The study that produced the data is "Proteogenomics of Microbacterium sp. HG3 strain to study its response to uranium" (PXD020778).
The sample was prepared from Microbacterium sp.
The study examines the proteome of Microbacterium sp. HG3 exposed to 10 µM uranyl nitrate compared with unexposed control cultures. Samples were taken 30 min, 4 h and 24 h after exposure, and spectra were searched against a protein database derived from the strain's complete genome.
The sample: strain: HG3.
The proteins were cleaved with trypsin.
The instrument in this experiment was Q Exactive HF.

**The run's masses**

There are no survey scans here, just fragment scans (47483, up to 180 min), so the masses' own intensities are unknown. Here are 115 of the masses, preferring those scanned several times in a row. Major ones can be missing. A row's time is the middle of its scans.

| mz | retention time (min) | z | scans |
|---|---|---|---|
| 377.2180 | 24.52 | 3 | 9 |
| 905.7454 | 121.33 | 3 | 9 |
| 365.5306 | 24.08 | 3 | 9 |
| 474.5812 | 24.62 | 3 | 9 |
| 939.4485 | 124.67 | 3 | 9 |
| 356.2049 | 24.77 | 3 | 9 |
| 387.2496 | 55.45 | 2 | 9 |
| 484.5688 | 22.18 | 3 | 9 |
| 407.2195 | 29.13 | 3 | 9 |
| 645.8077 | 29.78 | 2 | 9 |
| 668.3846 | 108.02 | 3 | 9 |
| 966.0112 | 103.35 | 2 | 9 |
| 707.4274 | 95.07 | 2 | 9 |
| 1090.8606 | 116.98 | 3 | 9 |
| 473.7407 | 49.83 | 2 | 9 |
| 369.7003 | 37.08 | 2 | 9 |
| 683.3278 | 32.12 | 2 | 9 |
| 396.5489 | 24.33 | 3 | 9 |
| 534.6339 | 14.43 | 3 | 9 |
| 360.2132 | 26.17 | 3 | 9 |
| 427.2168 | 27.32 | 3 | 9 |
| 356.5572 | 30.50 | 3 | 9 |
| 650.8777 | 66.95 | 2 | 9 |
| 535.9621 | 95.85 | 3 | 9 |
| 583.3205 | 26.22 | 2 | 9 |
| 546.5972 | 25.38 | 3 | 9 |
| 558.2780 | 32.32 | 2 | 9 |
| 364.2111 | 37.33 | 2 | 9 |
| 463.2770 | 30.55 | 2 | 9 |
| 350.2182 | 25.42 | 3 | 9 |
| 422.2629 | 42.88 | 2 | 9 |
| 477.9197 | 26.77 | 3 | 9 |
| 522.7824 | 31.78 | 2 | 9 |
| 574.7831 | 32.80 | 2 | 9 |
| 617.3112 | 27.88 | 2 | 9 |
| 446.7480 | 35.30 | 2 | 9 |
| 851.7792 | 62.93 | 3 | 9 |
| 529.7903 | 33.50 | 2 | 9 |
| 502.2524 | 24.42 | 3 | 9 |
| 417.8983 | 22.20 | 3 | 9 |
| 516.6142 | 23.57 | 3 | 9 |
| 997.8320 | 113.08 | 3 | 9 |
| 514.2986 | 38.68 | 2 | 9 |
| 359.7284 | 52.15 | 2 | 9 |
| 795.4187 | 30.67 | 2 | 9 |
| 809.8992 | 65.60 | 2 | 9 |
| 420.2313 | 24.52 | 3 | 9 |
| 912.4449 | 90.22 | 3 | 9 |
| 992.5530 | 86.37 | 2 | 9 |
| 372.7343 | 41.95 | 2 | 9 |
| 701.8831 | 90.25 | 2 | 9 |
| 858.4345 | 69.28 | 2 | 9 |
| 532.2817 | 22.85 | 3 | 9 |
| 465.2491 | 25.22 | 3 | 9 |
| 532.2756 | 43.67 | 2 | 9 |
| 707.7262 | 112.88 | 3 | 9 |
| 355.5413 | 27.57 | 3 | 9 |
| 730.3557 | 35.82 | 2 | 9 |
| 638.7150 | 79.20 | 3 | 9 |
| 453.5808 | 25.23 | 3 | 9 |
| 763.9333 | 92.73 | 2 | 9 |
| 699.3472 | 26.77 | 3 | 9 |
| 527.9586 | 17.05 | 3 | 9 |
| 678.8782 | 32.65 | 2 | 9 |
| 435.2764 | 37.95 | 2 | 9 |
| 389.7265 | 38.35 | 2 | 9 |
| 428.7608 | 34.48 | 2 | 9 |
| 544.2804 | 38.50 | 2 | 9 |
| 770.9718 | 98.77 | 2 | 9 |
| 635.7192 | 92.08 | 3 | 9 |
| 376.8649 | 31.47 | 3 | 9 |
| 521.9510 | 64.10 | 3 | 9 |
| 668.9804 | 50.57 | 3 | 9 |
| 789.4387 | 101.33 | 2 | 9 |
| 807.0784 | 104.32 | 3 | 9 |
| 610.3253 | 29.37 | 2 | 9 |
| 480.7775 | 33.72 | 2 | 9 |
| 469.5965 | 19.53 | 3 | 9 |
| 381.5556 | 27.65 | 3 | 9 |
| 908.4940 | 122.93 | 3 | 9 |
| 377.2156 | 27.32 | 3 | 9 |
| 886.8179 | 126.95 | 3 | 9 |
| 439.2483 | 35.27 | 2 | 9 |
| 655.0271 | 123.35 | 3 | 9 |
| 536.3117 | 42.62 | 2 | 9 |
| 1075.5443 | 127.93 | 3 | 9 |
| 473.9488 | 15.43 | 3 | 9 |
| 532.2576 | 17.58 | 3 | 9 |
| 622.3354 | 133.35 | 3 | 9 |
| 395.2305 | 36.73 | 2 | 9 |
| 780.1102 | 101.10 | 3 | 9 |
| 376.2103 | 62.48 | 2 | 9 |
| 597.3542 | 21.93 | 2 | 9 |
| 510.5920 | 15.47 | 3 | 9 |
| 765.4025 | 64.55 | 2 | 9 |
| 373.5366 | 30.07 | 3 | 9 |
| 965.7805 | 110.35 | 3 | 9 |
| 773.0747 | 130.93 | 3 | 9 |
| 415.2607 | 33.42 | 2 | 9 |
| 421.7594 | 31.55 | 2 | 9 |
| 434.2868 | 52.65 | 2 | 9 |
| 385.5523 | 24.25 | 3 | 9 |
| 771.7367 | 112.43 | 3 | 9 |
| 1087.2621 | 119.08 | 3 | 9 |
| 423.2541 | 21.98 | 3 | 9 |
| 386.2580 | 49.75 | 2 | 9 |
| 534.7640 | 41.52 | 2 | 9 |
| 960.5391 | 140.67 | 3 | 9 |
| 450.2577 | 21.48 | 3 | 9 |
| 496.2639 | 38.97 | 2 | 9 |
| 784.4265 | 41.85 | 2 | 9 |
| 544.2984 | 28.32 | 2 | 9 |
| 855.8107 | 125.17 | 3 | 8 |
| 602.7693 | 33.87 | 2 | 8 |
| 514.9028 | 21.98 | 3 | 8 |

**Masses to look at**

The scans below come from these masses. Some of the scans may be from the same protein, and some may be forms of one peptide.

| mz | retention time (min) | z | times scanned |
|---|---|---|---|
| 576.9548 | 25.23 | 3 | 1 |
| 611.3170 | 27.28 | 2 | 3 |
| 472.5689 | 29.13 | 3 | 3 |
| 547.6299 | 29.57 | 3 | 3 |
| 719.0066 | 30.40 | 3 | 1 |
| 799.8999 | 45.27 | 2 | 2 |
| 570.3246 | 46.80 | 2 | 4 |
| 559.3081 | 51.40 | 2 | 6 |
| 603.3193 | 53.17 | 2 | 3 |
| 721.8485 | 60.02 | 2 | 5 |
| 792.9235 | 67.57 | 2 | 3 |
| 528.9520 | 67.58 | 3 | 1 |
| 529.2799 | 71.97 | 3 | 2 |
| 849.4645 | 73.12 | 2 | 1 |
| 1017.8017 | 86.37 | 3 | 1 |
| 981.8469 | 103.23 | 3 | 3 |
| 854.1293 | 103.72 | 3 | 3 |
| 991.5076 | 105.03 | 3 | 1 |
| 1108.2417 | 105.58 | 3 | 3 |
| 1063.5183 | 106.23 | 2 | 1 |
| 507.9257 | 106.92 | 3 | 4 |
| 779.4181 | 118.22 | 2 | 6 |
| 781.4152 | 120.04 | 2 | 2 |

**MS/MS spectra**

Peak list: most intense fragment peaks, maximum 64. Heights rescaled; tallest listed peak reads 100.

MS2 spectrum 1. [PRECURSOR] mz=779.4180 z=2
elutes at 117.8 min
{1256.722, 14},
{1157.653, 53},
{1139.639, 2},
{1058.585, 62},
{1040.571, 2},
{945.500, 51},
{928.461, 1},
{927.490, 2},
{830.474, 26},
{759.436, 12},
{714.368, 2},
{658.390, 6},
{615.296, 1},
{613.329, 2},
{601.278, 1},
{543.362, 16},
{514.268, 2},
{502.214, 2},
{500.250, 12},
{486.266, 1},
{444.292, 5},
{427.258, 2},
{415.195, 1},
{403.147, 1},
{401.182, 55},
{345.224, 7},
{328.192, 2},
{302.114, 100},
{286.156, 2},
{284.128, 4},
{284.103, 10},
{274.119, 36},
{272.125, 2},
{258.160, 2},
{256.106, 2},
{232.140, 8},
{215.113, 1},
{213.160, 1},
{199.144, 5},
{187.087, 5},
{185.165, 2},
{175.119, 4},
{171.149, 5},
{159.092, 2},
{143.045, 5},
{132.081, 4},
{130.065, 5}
Annotation:
175.12: y_1 +R
232.14: y_2 +G
345.22: y_3 +L
444.29: y_4 +V
543.36: y_5 +V
658.39: y_6 +D
759.44: y_7 +T
830.47: y_8 +A
945.50: y_9 +D
1058.59: y_10 +I
1157.65: y_11 +V
1256.72: y_12 +V
302.11: b_2 +DW
401.18: b_3 +V
500.25: b_4 +V
613.33: b_5 +I
215.11: y_2-NH3
927.49: y_9-H2O
1040.57: y_10-H2O
1139.64: y_11-H2O
284.10: b_2-H2O
274.12: a_2
171.15: internal VV-CO
185.17: internal VI-CO
199.14: internal VV
213.16: internal VI
258.16: internal WV-CO
286.16: internal WV
403.15: internal DATD
427.26: internal VVID
159.09: immonium W
Suggested sequence: DWVVIDATDVVLGR [99%]
Source protein: 50S ribosomal protein L13 (rplM, A0ACD4B998, Microbacterium maritypicum)

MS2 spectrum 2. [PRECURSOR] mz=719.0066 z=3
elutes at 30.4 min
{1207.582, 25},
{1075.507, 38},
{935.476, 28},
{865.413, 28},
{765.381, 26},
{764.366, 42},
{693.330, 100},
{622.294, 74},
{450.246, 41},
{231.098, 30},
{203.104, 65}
Annotation:
450.25: y_4
622.29: y_6 +GD
693.33: y_7 +A
764.37: y_8 +A
865.41: y_9 +T
Suggested sequence: FPHHENELAQSTAAGDGFAR [90%]
Source protein: Cysteine--tRNA ligase (cysS, A0AAJ5SI52, Microbacterium maritypicum)

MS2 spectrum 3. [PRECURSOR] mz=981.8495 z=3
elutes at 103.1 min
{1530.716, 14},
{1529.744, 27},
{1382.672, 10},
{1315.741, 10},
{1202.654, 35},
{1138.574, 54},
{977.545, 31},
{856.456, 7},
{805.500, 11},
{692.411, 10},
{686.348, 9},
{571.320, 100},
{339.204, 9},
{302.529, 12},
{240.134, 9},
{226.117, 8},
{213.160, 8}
Annotation:
571.32: y_5
686.35: y_6 +D
856.46: y_8 +GL
1138.57: y_11 +PAN
1382.67: y_13 +DE
1529.74: y_14 +F
692.41: b_7
805.50: b_8 +L
977.55: b_10 +GD
1202.65: b_13 +PGA
1315.74: b_14 +L
213.16: internal LV
339.20: internal PGAL
Suggested sequence: LSVAHALLGDPGALVFDEPANGLDPEGIR [90%]
Source protein: ATP-binding cassette domain-containing protein (PWF71_15430, A0AAJ6AMQ3, Microbacterium maritypicum)

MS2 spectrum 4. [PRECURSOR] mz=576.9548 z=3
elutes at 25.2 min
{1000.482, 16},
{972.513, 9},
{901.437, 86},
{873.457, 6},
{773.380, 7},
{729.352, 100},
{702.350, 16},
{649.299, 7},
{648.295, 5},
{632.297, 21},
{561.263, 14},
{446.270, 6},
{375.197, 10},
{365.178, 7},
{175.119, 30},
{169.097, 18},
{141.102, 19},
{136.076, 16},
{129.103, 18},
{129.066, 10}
Annotation:
175.12: y_1 +R
375.20: y_3 +AE
561.26: y_5 +AD
632.30: y_6 +A
729.35: y_7 +P
365.18: y_7++
702.35: b_6
773.38: b_7 +A
901.44: b_9 +AG
129.07: internal AG
141.10: internal PA-CO
169.10: internal PA
Suggested sequence: TRESLDAAGVPAADAER [99%]

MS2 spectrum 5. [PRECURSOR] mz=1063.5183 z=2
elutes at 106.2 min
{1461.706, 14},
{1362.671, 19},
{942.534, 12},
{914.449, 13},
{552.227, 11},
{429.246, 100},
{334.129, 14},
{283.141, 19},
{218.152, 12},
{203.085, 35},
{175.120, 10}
Annotation:
218.15: y_2 +AK
429.25: y_4 +PN
914.45: y_8
1362.67: y_12
1461.71: y_13 +V
203.09: b_2 +AM
334.13: b_3 +M
552.23: b_5 +AF
283.14: internal PNA
Suggested sequence: AMMAFLVDAYVEEQVPNAK [90%]

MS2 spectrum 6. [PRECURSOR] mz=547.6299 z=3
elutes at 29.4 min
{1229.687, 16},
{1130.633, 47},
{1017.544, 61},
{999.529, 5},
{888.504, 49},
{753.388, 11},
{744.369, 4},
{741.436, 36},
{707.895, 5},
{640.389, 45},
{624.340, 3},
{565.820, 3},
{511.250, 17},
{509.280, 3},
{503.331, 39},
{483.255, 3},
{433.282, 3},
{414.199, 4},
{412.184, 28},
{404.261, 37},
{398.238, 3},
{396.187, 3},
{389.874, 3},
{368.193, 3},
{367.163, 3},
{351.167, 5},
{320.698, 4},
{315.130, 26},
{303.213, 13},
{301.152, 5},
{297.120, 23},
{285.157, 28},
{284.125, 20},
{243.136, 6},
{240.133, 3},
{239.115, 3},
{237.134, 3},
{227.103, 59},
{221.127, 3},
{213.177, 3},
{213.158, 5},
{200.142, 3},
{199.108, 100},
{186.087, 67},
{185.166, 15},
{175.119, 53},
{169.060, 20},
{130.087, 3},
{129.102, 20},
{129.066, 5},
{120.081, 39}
Annotation:
175.12: y_1 +R
303.21: y_2 +K
404.26: y_3 +T
503.33: y_4 +V
640.39: y_5 +H
320.70: y_5++
741.44: y_6 +T
888.50: y_7 +F
1017.54: y_8 +E
509.28: y_8++
1130.63: y_9 +L
565.82: y_9++
1229.69: y_10 +V
707.90: y_12++ +GQ
227.10: b_2 +PE
284.13: b_3 +G
412.18: b_4 +Q
511.25: b_5 +V
624.34: b_6 +L
999.53: y_8-H2O
199.11: a_2
483.26: a_5
185.17: internal VL-CO
186.09: internal GQ
213.16: internal VL
237.13: internal HV
239.12: internal TH
243.14: internal LE
285.16: internal GQV
297.12: internal EGQ-H2O
315.13: internal EGQ
398.24: internal GQVL
414.20: internal EGQV
120.08: immonium F
Suggested sequence: PEGQVLEFTHVTKR [99%]
Source protein: ATP-binding cassette domain-containing protein (PWF71_15430, A0AAJ6AMQ3, Microbacterium maritypicum)

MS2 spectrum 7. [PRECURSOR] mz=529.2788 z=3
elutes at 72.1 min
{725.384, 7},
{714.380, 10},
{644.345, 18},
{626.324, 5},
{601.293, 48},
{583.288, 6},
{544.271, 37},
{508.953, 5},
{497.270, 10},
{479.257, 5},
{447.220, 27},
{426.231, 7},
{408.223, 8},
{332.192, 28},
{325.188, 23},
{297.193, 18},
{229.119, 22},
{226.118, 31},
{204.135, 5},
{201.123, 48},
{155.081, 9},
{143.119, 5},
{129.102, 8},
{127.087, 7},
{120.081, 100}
Annotation:
204.14: y_2 +GK
332.19: y_4 +GA
447.22: y_5 +N(deam)
544.27: y_6 +P
601.29: y_7 +G
714.38: y_8 +L
229.12: b_2 +VE
725.38: b_8
129.10: y_1-H2O
201.12: a_2
127.09: internal PG-CO
155.08: internal PG
226.12: internal PGA
325.19: internal PGAV
497.27: internal PGAVTA
120.08: immonium F
Suggested sequence: VEPGAVTAFLGPN(deam)GAGK [98%]
Source protein: ATP-binding cassette domain-containing protein (PWF71_15430, A0AAJ6AMQ3, Microbacterium maritypicum)

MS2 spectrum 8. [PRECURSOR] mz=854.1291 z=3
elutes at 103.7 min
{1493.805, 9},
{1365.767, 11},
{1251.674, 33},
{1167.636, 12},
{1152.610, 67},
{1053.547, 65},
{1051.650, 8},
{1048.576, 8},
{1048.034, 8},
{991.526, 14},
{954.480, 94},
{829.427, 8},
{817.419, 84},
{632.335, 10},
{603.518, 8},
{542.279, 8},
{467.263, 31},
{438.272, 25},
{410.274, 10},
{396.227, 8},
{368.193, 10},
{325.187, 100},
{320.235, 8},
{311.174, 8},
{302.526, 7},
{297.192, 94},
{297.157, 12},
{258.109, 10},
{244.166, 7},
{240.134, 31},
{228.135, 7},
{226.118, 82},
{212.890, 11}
Annotation:
632.34: y_5
817.42: y_7 +GQ
954.48: y_8 +H
1053.55: y_9 +V
1152.61: y_10 +V
1251.67: y_11 +V
1493.81: y_13 +EL
240.13: b_3 +AAP
311.17: b_4 +A
368.19: b_5 +G
467.26: b_6 +V
226.12: internal PAG
228.14: internal AGV
258.11: internal EQ
297.16: internal APAG
325.19: internal PAGV
438.27: internal PAGVL
Suggested sequence: AAPAGVLSSLAEELVVVHGQSEQLR [90%]
Source protein: DNA repair protein RecN (recN, A0AAJ6AQU4, Microbacterium maritypicum)

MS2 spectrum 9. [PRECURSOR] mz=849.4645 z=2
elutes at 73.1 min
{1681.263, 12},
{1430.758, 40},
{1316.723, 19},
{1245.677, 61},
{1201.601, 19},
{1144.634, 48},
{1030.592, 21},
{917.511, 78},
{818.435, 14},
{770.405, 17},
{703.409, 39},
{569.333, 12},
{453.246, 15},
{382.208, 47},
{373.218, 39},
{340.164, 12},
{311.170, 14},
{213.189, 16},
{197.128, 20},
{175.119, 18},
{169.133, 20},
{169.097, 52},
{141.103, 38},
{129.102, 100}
Annotation:
175.12: y_1 +R
703.41: y_7
818.44: y_8 +D
917.51: y_9 +V
1030.59: y_10 +I
1144.63: y_11 +N
1245.68: y_12 +T
1316.72: y_13 +A
1430.76: y_14 +N
169.10: b_2 +AP
382.21: b_4 +VN
453.25: b_5 +A
141.10: a_2
169.13: internal PV-CO
197.13: internal PV
311.17: internal PVN
Suggested sequence: APVNATNIVDSAGTVLR [99%]

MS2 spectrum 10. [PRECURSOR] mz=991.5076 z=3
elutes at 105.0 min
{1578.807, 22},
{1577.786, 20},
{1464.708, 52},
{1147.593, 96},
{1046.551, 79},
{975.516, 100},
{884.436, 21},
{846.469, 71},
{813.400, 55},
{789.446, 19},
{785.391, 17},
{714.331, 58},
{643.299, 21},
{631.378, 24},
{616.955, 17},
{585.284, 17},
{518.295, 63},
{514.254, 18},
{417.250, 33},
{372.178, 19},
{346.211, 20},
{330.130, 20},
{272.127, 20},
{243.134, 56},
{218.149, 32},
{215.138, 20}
Annotation:
218.15: y_2 +AK
346.21: y_3 +Q
417.25: y_4 +A
518.30: y_5 +T
631.38: y_6 +L
789.45: y_8 +SA
846.47: y_9 +G
975.52: y_10 +E
1046.55: y_11 +A
1147.59: y_12 +T
1464.71: y_15 +DTT
1577.79: y_16 +L
243.13: b_2 +LE
372.18: b_3 +E
643.30: b_6 +AEA
714.33: b_7 +A
813.40: b_8 +V
884.44: b_9 +A
215.14: a_2
272.13: internal AEA
330.13: internal EEA
Suggested sequence: LEEAEAAVAAQQALLDTTTAEGSALTAQAK [99%]

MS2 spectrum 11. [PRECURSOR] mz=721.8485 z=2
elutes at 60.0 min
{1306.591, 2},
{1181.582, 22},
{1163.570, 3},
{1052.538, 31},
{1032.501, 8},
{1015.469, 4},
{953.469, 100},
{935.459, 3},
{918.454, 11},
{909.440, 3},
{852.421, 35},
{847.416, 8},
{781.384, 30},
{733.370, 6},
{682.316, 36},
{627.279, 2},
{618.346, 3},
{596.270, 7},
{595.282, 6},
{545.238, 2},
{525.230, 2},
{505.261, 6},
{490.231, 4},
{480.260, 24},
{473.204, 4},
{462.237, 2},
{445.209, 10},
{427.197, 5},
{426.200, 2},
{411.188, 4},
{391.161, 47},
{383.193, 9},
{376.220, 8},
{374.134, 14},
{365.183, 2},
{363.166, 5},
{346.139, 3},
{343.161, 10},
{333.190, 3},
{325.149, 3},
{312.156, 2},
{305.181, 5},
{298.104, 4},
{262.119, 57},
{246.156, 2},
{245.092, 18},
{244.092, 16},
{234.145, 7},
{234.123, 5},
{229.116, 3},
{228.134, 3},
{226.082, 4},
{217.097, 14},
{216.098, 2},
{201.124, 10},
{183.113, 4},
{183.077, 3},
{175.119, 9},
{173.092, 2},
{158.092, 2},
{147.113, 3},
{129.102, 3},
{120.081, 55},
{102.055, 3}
Annotation:
175.12: y_1 +R
246.16: y_2 +A
333.19: y_3 +S
480.26: y_4 +F
595.28: y_5 +D
682.32: y_6 +S
781.38: y_7 +V
852.42: y_8 +A
953.47: y_9 +T
1052.54: y_10 +V
1181.58: y_11 +E
262.12: b_2 +FN
391.16: b_3 +E
490.23: b_4 +V
158.09: y_1-NH3
935.46: y_9-H2O
1163.57: y_11-H2O
245.09: b_2-NH3
374.13: b_3-NH3
473.20: b_4-NH3
234.12: a_2
363.17: a_3
462.24: a_4
173.09: internal TA
183.11: internal VT-H2O
201.12: internal VT
216.10: internal NE-CO
226.08: internal NE-H2O
229.12: internal EV
244.09: internal NE
325.15: internal NEV-H2O
343.16: internal NEV
102.06: immonium E
120.08: immonium F
Suggested sequence: FNEVTAVSDFSAR [99%]
Source protein: ATP-binding cassette domain-containing protein (PWF71_15430, A0AAJ6AMQ3, Microbacterium maritypicum)

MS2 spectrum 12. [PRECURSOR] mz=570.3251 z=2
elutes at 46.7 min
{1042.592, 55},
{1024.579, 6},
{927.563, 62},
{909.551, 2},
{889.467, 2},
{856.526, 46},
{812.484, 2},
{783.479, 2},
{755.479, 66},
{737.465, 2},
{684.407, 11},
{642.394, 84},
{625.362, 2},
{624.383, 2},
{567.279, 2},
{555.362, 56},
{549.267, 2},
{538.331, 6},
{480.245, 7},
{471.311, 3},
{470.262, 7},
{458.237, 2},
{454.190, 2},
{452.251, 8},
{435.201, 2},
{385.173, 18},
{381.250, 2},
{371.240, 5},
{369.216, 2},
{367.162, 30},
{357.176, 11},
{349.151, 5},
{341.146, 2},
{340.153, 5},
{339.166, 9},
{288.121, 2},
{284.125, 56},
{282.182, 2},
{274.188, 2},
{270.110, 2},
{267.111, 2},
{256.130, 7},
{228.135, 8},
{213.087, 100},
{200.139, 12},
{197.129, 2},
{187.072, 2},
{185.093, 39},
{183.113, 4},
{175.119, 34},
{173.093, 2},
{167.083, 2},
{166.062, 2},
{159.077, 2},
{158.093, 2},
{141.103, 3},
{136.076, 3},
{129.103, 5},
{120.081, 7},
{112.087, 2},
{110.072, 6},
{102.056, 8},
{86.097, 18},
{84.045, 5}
Annotation:
175.12: y_1 +R
274.19: y_2 +V
555.36: y_5 +PAL
642.39: y_6 +S
755.48: y_7 +L
856.53: y_8 +T
927.56: y_9 +A
1042.59: y_10 +D
213.09: b_2 +PD
284.13: b_3 +A
385.17: b_4 +T
158.09: y_1-NH3
538.33: y_5-NH3
624.38: y_6-H2O
625.36: y_6-NH3
737.47: y_7-H2O
909.55: y_9-H2O
1024.58: y_10-H2O
367.16: b_4-H2O
480.25: b_5-H2O
567.28: b_6-H2O
185.09: a_2
256.13: a_3
357.18: a_4
159.08: internal DA-CO
173.09: internal AT
187.07: internal DA
270.11: internal DAT-H2O
282.18: internal PAL
288.12: internal DAT
369.22: internal LSPA
381.25: internal PALV
86.10: immonium L/I
112.09: immonium R-NH3
Suggested sequence: PDATLSPALVR [99%]

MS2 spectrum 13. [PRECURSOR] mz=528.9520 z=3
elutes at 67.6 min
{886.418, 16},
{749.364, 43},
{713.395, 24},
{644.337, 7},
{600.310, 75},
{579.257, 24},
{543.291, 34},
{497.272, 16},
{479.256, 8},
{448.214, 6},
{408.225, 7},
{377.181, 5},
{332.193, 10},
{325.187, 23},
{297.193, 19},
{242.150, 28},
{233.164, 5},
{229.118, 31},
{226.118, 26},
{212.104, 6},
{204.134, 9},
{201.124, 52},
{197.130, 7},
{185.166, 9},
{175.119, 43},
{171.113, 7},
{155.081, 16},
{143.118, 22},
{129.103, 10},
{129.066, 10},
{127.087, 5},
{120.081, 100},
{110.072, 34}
Against scan 7, this peptide measures about 0.98 Da lighter. Recurring here: that scan's b_2, y_2 and y_4. Shifted by that mass: that scan's y_6 to 543.29, y_7 to 600.31, y_8 to 713.40.
Annotation:
204.13: y_2 +GK
332.19: y_4 +GA
543.29: y_6 +PN
600.31: y_7 +G
713.40: y_8 +L
229.12: b_2 +VE
129.10: y_1-H2O
201.12: a_2
127.09: internal PG-CO
143.12: internal AV-CO
155.08: internal PG
171.11: internal AV
212.10: internal PN
226.12: internal PGA
325.19: internal PGAV
497.27: internal PGAVTA
120.08: immonium F
Suggested sequence: VEPGAVTAFLGPNGAGK [90%]
Source protein: ATP-binding cassette domain-containing protein (PWF71_15430, A0AAJ6AMQ3, Microbacterium maritypicum)
Likely co-fragmented peptide: AGIVDLEHGIMASDR (3+), giving b_2 129.07, y_1 175.12, b_3 242.15, y_3 377.18, y_4 448.21, y_5 579.26, y_7 749.36, y_8 886.42

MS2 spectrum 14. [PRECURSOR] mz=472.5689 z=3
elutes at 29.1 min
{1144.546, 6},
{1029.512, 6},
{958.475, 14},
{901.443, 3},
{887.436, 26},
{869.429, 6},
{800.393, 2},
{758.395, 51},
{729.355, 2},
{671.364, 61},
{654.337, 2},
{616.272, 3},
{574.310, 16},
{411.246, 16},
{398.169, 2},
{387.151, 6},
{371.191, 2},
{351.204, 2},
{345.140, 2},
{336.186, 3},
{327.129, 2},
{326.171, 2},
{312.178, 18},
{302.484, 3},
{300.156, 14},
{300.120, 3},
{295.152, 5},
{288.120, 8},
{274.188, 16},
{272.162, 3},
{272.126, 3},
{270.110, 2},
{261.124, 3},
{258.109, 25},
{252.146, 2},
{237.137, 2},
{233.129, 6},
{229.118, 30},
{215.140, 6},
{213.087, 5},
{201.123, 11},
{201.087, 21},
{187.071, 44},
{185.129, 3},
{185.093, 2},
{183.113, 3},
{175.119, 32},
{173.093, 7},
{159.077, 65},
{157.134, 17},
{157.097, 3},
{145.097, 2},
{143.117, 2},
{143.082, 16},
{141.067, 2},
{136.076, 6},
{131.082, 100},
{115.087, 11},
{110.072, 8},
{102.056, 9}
Annotation:
175.12: y_1 +R
312.18: y_2 +H
411.25: y_3 +V
574.31: y_4 +Y
671.36: y_5 +P
336.19: y_5++
758.40: y_6 +S
887.44: y_7 +E
958.48: y_8 +A
1029.51: y_9 +A
1144.55: y_10 +D
159.08: b_2 +SA
272.16: b_3 +I
295.15: y_2-NH3
654.34: y_5-NH3
371.19: y_6-NH3++
869.43: y_7-H2O
141.07: b_2-H2O
131.08: a_2
115.09: internal AA-CO
143.08: internal AA
157.10: internal SP-CO
157.13: internal AI-CO
173.09: internal AE-CO
185.09: internal SP
185.13: internal AI
187.07: internal DA
201.09: internal AE
201.12: internal ID-CO
229.12: internal ID
233.13: internal PY-CO
237.14: internal VH
258.11: internal DAA
261.12: internal PY
270.11: internal AES-H2O
272.13: internal AAE
288.12: internal AES
300.16: internal AID
387.15: internal DAAE
102.06: immonium E
110.07: immonium H
136.08: immonium Y
Suggested sequence: SAIDAAESPYVHR [99%]

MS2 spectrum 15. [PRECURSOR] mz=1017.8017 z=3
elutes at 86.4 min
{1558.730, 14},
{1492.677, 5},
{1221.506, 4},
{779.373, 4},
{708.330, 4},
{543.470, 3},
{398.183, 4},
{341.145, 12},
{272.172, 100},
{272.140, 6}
Annotation:
272.17: y_2 +PR
708.33: y_6
779.37: y_7 +A
1492.68: y_14
1558.73: b_15
398.18: b_4-H2O
341.15: internal GEPG
Suggested sequence: AGWTIATQAFHSTGEPGADEMLATYGDPR as its M+1 isotope [60%]
Source protein: Glycoside hydrolase family 1 protein (F6W70_04565, A0AAD3X3M7, Microbacterium maritypicum), if the peptide is right

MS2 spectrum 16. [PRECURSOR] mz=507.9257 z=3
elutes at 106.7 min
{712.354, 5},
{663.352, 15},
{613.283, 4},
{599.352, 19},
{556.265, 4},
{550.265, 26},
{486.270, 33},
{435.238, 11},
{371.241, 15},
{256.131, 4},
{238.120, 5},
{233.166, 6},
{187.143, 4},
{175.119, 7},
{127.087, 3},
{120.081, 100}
Annotation:
175.12: y_1 +R
435.24: y_3 +LM(ox)
550.27: y_4 +D
663.35: y_5 +I
256.13: b_3 +GPT
613.28: b_6 +LED
712.35: b_7 +V
371.24: y_3-CH4SO
486.27: y_4-CH4SO
599.35: y_5-CH4SO
238.12: b_3-H2O
127.09: a_2
556.27: internal PTLED
120.08: immonium F
Suggested sequence: GPTLEDVFIDLM(ox)R [99%]
Source protein: ATP-binding cassette domain-containing protein (PWF71_15430, A0AAJ6AMQ3, Microbacterium maritypicum)

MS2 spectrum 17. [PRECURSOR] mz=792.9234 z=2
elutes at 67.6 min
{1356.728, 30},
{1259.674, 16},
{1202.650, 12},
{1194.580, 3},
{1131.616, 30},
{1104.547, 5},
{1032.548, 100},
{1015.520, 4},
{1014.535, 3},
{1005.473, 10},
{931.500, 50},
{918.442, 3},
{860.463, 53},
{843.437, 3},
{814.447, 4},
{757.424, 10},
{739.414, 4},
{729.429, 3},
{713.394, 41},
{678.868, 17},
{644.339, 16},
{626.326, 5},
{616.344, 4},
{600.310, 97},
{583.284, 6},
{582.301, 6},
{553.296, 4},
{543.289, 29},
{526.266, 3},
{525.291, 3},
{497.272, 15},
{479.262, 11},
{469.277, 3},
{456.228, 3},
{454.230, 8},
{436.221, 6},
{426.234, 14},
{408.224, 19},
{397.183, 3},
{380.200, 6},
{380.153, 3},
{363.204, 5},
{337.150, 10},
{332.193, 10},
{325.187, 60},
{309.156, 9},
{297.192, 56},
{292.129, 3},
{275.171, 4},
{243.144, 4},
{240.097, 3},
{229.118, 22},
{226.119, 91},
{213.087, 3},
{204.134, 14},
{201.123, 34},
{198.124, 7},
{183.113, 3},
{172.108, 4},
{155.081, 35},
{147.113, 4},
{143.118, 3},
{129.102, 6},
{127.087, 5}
Same neutral mass as scan 13, in a different charge state and at about the same time. Recurring here: scan 13's b_2, y_2, y_4, y_6, y_7 and y_8.
Annotation:
147.11: y_1 +K
204.13: y_2 +G
275.17: y_3 +A
332.19: y_4 +G
543.29: y_6 +PN
600.31: y_7 +G
713.39: y_8 +L
860.46: y_9 +F
931.50: y_10 +A
1032.55: y_11 +T
1131.62: y_12 +V
1202.65: y_13 +A
1259.67: y_14 +G
1356.73: y_15 +P
678.87: y_15++
229.12: b_2 +VE
454.23: b_5 +PGA
553.30: b_6 +V
129.10: y_1-H2O
526.27: y_6-NH3
583.28: y_7-NH3
843.44: y_9-NH3
1014.54: y_11-H2O
1015.52: y_11-NH3
436.22: b_5-H2O
201.12: a_2
426.23: a_5
127.09: internal PG-CO
155.08: internal PG
226.12: internal PGA
325.19: internal PGAV
397.18: internal PNGAG
497.27: internal PGAVTA
Suggested sequence: VEPGAVTAFLGPNGAGK [99%]
Source protein: ATP-binding cassette domain-containing protein (PWF71_15430, A0AAJ6AMQ3, Microbacterium maritypicum)

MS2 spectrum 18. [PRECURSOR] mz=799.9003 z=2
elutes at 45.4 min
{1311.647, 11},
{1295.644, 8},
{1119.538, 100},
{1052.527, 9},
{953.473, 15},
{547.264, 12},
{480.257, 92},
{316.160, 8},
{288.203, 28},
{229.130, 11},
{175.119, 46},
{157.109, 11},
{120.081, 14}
Relative to scan 11, the neutral mass is about 156.10 Da heavier. Recurring here: scan 11's y_1, y_4, y_9 and y_10. Moved by the same mass: scan 11's b_3 to 547.26 (b_4 here).
Annotation:
175.12: y_1 +R
480.26: y_4 +FSA
953.47: y_9
1052.53: y_10 +V
1295.64: y_12 +NE
547.26: b_4
1119.54: b_10
157.11: y_1-H2O
229.13: y_2-NH3
316.16: y_3-NH3
120.08: immonium F
Suggested sequence: RFNEVTAVSDFSAR [90%]
Source protein: ATP-binding cassette domain-containing protein (PWF71_15430, A0AAJ6AMQ3, Microbacterium maritypicum)

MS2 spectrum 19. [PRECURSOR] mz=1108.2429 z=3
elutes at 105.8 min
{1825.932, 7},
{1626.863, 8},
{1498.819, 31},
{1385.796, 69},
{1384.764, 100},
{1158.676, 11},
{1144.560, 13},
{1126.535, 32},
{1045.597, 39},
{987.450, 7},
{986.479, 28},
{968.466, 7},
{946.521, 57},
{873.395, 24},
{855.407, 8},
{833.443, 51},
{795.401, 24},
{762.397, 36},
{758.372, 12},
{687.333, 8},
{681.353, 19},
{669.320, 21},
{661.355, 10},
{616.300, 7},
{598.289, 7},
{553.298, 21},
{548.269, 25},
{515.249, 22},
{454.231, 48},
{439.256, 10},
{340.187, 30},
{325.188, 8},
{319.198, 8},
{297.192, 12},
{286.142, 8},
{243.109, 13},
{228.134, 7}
Annotation:
319.20: y_3 +TAK
548.27: y_5 +ND
661.36: y_6 +L
762.40: y_7 +T
833.44: y_8 +A
946.52: y_9 +I
1045.60: y_10 +V
1158.68: y_11 +L
1384.76: y_13 +PE
1498.82: y_14 +N
1626.86: y_15 +Q
515.25: b_6
616.30: b_7 +T
687.33: b_8 +A
758.37: b_9 +A
873.40: b_10 +D
986.48: b_11 +I
1144.56: b_13 +SA
598.29: b_7-H2O
669.32: b_8-H2O
968.47: b_11-H2O
1126.54: b_13-H2O
228.13: internal VQ
243.11: internal QN
286.14: internal GEV
325.19: internal PAGV
340.19: internal PEL
439.26: internal PELV
454.23: internal NPEL
553.30: internal PAGVEV
Suggested sequence: TGAGEVTAADISAPAGVEVQNPELVIATLNDTAK [99%]

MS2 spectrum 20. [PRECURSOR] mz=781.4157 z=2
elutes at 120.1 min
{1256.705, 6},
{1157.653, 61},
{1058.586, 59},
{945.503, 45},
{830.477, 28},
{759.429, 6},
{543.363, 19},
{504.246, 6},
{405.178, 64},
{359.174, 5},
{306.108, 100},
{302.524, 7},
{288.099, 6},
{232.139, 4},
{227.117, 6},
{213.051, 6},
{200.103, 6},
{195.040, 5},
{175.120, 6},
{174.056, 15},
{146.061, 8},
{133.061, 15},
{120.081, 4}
Compared with scan 1, this peptide measures about 4.00 Da heavier. Shared peaks include that scan's y_1, y_2, y_5, y_7, y_8, y_9, y_10 and y_11. Moved by the same mass: scan 1's b_2 to 306.11, b_3 to 405.18, b_4 to 504.25.
Annotation:
175.12: y_1 +R
232.14: y_2 +G
543.36: y_5 +VVL
759.43: y_7 +TD
830.48: y_8 +A
945.50: y_9 +D
1058.59: y_10 +I
1157.65: y_11 +V
306.11: b_2 +DW(kyn)
405.18: b_3 +V
504.25: b_4 +V
288.10: b_2-H2O
Suggested sequence: DW(kyn)VVIDATDVVLGR [90%]
Source protein: 50S ribosomal protein L13 (rplM, A0ACD4B998, Microbacterium maritypicum)

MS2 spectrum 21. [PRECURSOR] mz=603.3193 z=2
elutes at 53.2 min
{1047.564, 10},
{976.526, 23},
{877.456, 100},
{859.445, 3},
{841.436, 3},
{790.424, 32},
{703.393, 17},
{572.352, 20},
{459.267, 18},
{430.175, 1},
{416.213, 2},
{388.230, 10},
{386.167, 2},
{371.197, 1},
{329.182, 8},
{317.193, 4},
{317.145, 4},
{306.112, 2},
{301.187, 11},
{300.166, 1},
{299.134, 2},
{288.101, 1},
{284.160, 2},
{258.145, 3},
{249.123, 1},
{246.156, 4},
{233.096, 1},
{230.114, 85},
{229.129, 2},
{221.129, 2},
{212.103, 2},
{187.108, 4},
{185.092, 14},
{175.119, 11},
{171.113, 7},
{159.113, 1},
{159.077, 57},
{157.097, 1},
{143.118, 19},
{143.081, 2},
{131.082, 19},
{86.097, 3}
Annotation:
175.12: y_1 +R
246.16: y_2 +A
317.19: y_3 +A
388.23: y_4 +A
459.27: y_5 +A
572.35: y_6 +L
703.39: y_7 +M
790.42: y_8 +S
877.46: y_9 +S
976.53: y_10 +V
1047.56: y_11 +A
159.08: b_2 +SA
230.11: b_3 +A
329.18: b_4 +V
416.21: b_5 +S
229.13: y_2-NH3
300.17: y_3-NH3
859.45: y_9-H2O
212.10: b_3-H2O
131.08: a_2
301.19: a_4
143.08: internal AA
143.12: internal AV-CO
159.11: internal VS-CO
171.11: internal AV
187.11: internal VS
258.15: internal AVS
288.10: internal SSM-H2O
306.11: internal SSM
86.10: immonium L/I
Suggested sequence: SAAVSSMLAAAAR [99%]
Source protein: ATP-binding cassette domain-containing protein (PWF71_15430, A0AAJ6AMQ3, Microbacterium maritypicum)

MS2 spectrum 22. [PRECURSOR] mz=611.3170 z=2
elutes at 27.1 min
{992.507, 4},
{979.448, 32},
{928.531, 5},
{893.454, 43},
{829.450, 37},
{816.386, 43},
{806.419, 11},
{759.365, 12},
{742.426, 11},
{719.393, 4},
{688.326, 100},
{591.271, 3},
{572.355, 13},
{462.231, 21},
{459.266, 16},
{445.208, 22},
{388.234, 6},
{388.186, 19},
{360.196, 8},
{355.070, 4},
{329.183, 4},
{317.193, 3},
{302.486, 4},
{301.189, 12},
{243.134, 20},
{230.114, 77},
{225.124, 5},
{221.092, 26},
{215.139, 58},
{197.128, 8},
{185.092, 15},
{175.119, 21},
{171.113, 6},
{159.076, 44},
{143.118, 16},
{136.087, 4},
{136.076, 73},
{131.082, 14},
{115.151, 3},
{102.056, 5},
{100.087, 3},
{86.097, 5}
Against scan 21, this peptide measures about 16.00 Da heavier. Shared peaks include scan 21's b_2, b_3, b_4, y_1, y_3, y_4, y_5 and y_6. Shifted by that mass: that scan's y_7 to 719.39, y_8 to 806.42, y_9 to 893.45, y_10 to 992.51.
Annotation:
175.12: y_1 +R
317.19: y_3 +AA
388.23: y_4 +A
459.27: y_5 +A
572.36: y_6 +L
719.39: y_7 +M(ox)
360.20: y_7++
806.42: y_8 +S
893.45: y_9 +S
992.51: y_10 +V
159.08: b_2 +SA
230.11: b_3 +A
329.18: b_4 +V
742.43: y_8-CH4SO
829.45: y_9-CH4SO
816.39: b_9-H2O
131.08: a_2
301.19: a_4
86.10: immonium L/I
Suggested sequence: SAAVSSM(ox)LAAAAR [99%]
Source protein: ATP-binding cassette domain-containing protein (PWF71_15430, A0AAJ6AMQ3, Microbacterium maritypicum)
Likely co-fragmented peptide: ELYGAPEASER (2+), giving b_2 243.13, y_4 462.23, y_5 591.27, y_6 688.33, y_7 759.37, y_9 979.45

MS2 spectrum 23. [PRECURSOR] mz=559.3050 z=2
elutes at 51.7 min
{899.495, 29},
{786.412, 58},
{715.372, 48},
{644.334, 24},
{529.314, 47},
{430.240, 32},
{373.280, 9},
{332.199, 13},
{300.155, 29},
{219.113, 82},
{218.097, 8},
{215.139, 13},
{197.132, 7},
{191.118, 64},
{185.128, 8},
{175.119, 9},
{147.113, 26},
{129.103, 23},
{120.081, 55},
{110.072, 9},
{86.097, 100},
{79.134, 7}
Annotation:
175.12: y_1 +R
430.24: y_4 +PGT
529.31: y_5 +V
644.33: y_6 +D
715.37: y_7 +A
786.41: y_8 +A
899.50: y_9 +L
219.11: b_2 +AF
332.20: b_3 +L
191.12: a_2
185.13: internal LA
86.10: immonium L/I
120.08: immonium F
Suggested sequence: AFLAADVPGTR [99%]

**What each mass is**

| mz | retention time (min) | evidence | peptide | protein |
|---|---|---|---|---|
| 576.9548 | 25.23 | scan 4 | TRESLDAAGVPAADAER | - |
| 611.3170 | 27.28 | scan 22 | SAAVSSM(ox)LAAAAR | ATP-binding cassette domain-containing protein (A0AAJ6AMQ3) |
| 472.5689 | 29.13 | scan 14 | SAIDAAESPYVHR | - |
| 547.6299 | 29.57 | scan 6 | PEGQVLEFTHVTKR | ATP-binding cassette domain-containing protein (A0AAJ6AMQ3) |
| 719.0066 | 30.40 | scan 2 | FPHHENELAQSTAAGDGFAR | cysS |
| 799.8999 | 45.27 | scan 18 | RFNEVTAVSDFSAR | ATP-binding cassette domain-containing protein (A0AAJ6AMQ3) |
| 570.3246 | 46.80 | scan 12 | PDATLSPALVR | - |
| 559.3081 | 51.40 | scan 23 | AFLAADVPGTR | - |
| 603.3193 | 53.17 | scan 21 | SAAVSSMLAAAAR | ATP-binding cassette domain-containing protein (A0AAJ6AMQ3) |
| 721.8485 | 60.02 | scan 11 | FNEVTAVSDFSAR | ATP-binding cassette domain-containing protein (A0AAJ6AMQ3) |
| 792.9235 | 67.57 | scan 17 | VEPGAVTAFLGPNGAGK | ATP-binding cassette domain-containing protein (A0AAJ6AMQ3) |
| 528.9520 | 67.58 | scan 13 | VEPGAVTAFLGPNGAGK | ATP-binding cassette domain-containing protein (A0AAJ6AMQ3) |
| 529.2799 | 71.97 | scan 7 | VEPGAVTAFLGPN(deam)GAGK | ATP-binding cassette domain-containing protein (A0AAJ6AMQ3) |
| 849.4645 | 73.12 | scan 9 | APVNATNIVDSAGTVLR | - |
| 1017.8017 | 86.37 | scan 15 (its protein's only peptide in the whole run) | AGWTIATQAFHSTGEPGADEMLATYGDPR as its M+1 isotope (uncertain) | Glycoside hydrolase family 1 protein (A0AAD3X3M7), if the peptide is right (rests on one peptide) |
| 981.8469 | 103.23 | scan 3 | LSVAHALLGDPGALVFDEPANGLDPEGIR | ATP-binding cassette domain-containing protein (A0AAJ6AMQ3) |
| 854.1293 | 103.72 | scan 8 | AAPAGVLSSLAEELVVVHGQSEQLR | recN |
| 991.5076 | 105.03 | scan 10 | LEEAEAAVAAQQALLDTTTAEGSALTAQAK | - |
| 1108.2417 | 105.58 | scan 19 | TGAGEVTAADISAPAGVEVQNPELVIATLNDTAK | - |
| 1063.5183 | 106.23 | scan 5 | AMMAFLVDAYVEEQVPNAK | - |
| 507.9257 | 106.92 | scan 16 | GPTLEDVFIDLM(ox)R | ATP-binding cassette domain-containing protein (A0AAJ6AMQ3) |
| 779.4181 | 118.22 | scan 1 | DWVVIDATDVVLGR | rplM |
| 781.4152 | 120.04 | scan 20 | DW(kyn)VVIDATDVVLGR | rplM |

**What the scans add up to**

- Scans 3, 6, 7, 11, 13, 16, 17, 18, 21 and 22: 7 peptides of ATP-binding cassette domain-containing protein (PWF71_15430, A0AAJ6AMQ3, Microbacterium maritypicum). These scans cover residues 2-45, 141-169, 283-295 and 554-566 of its 666 residues.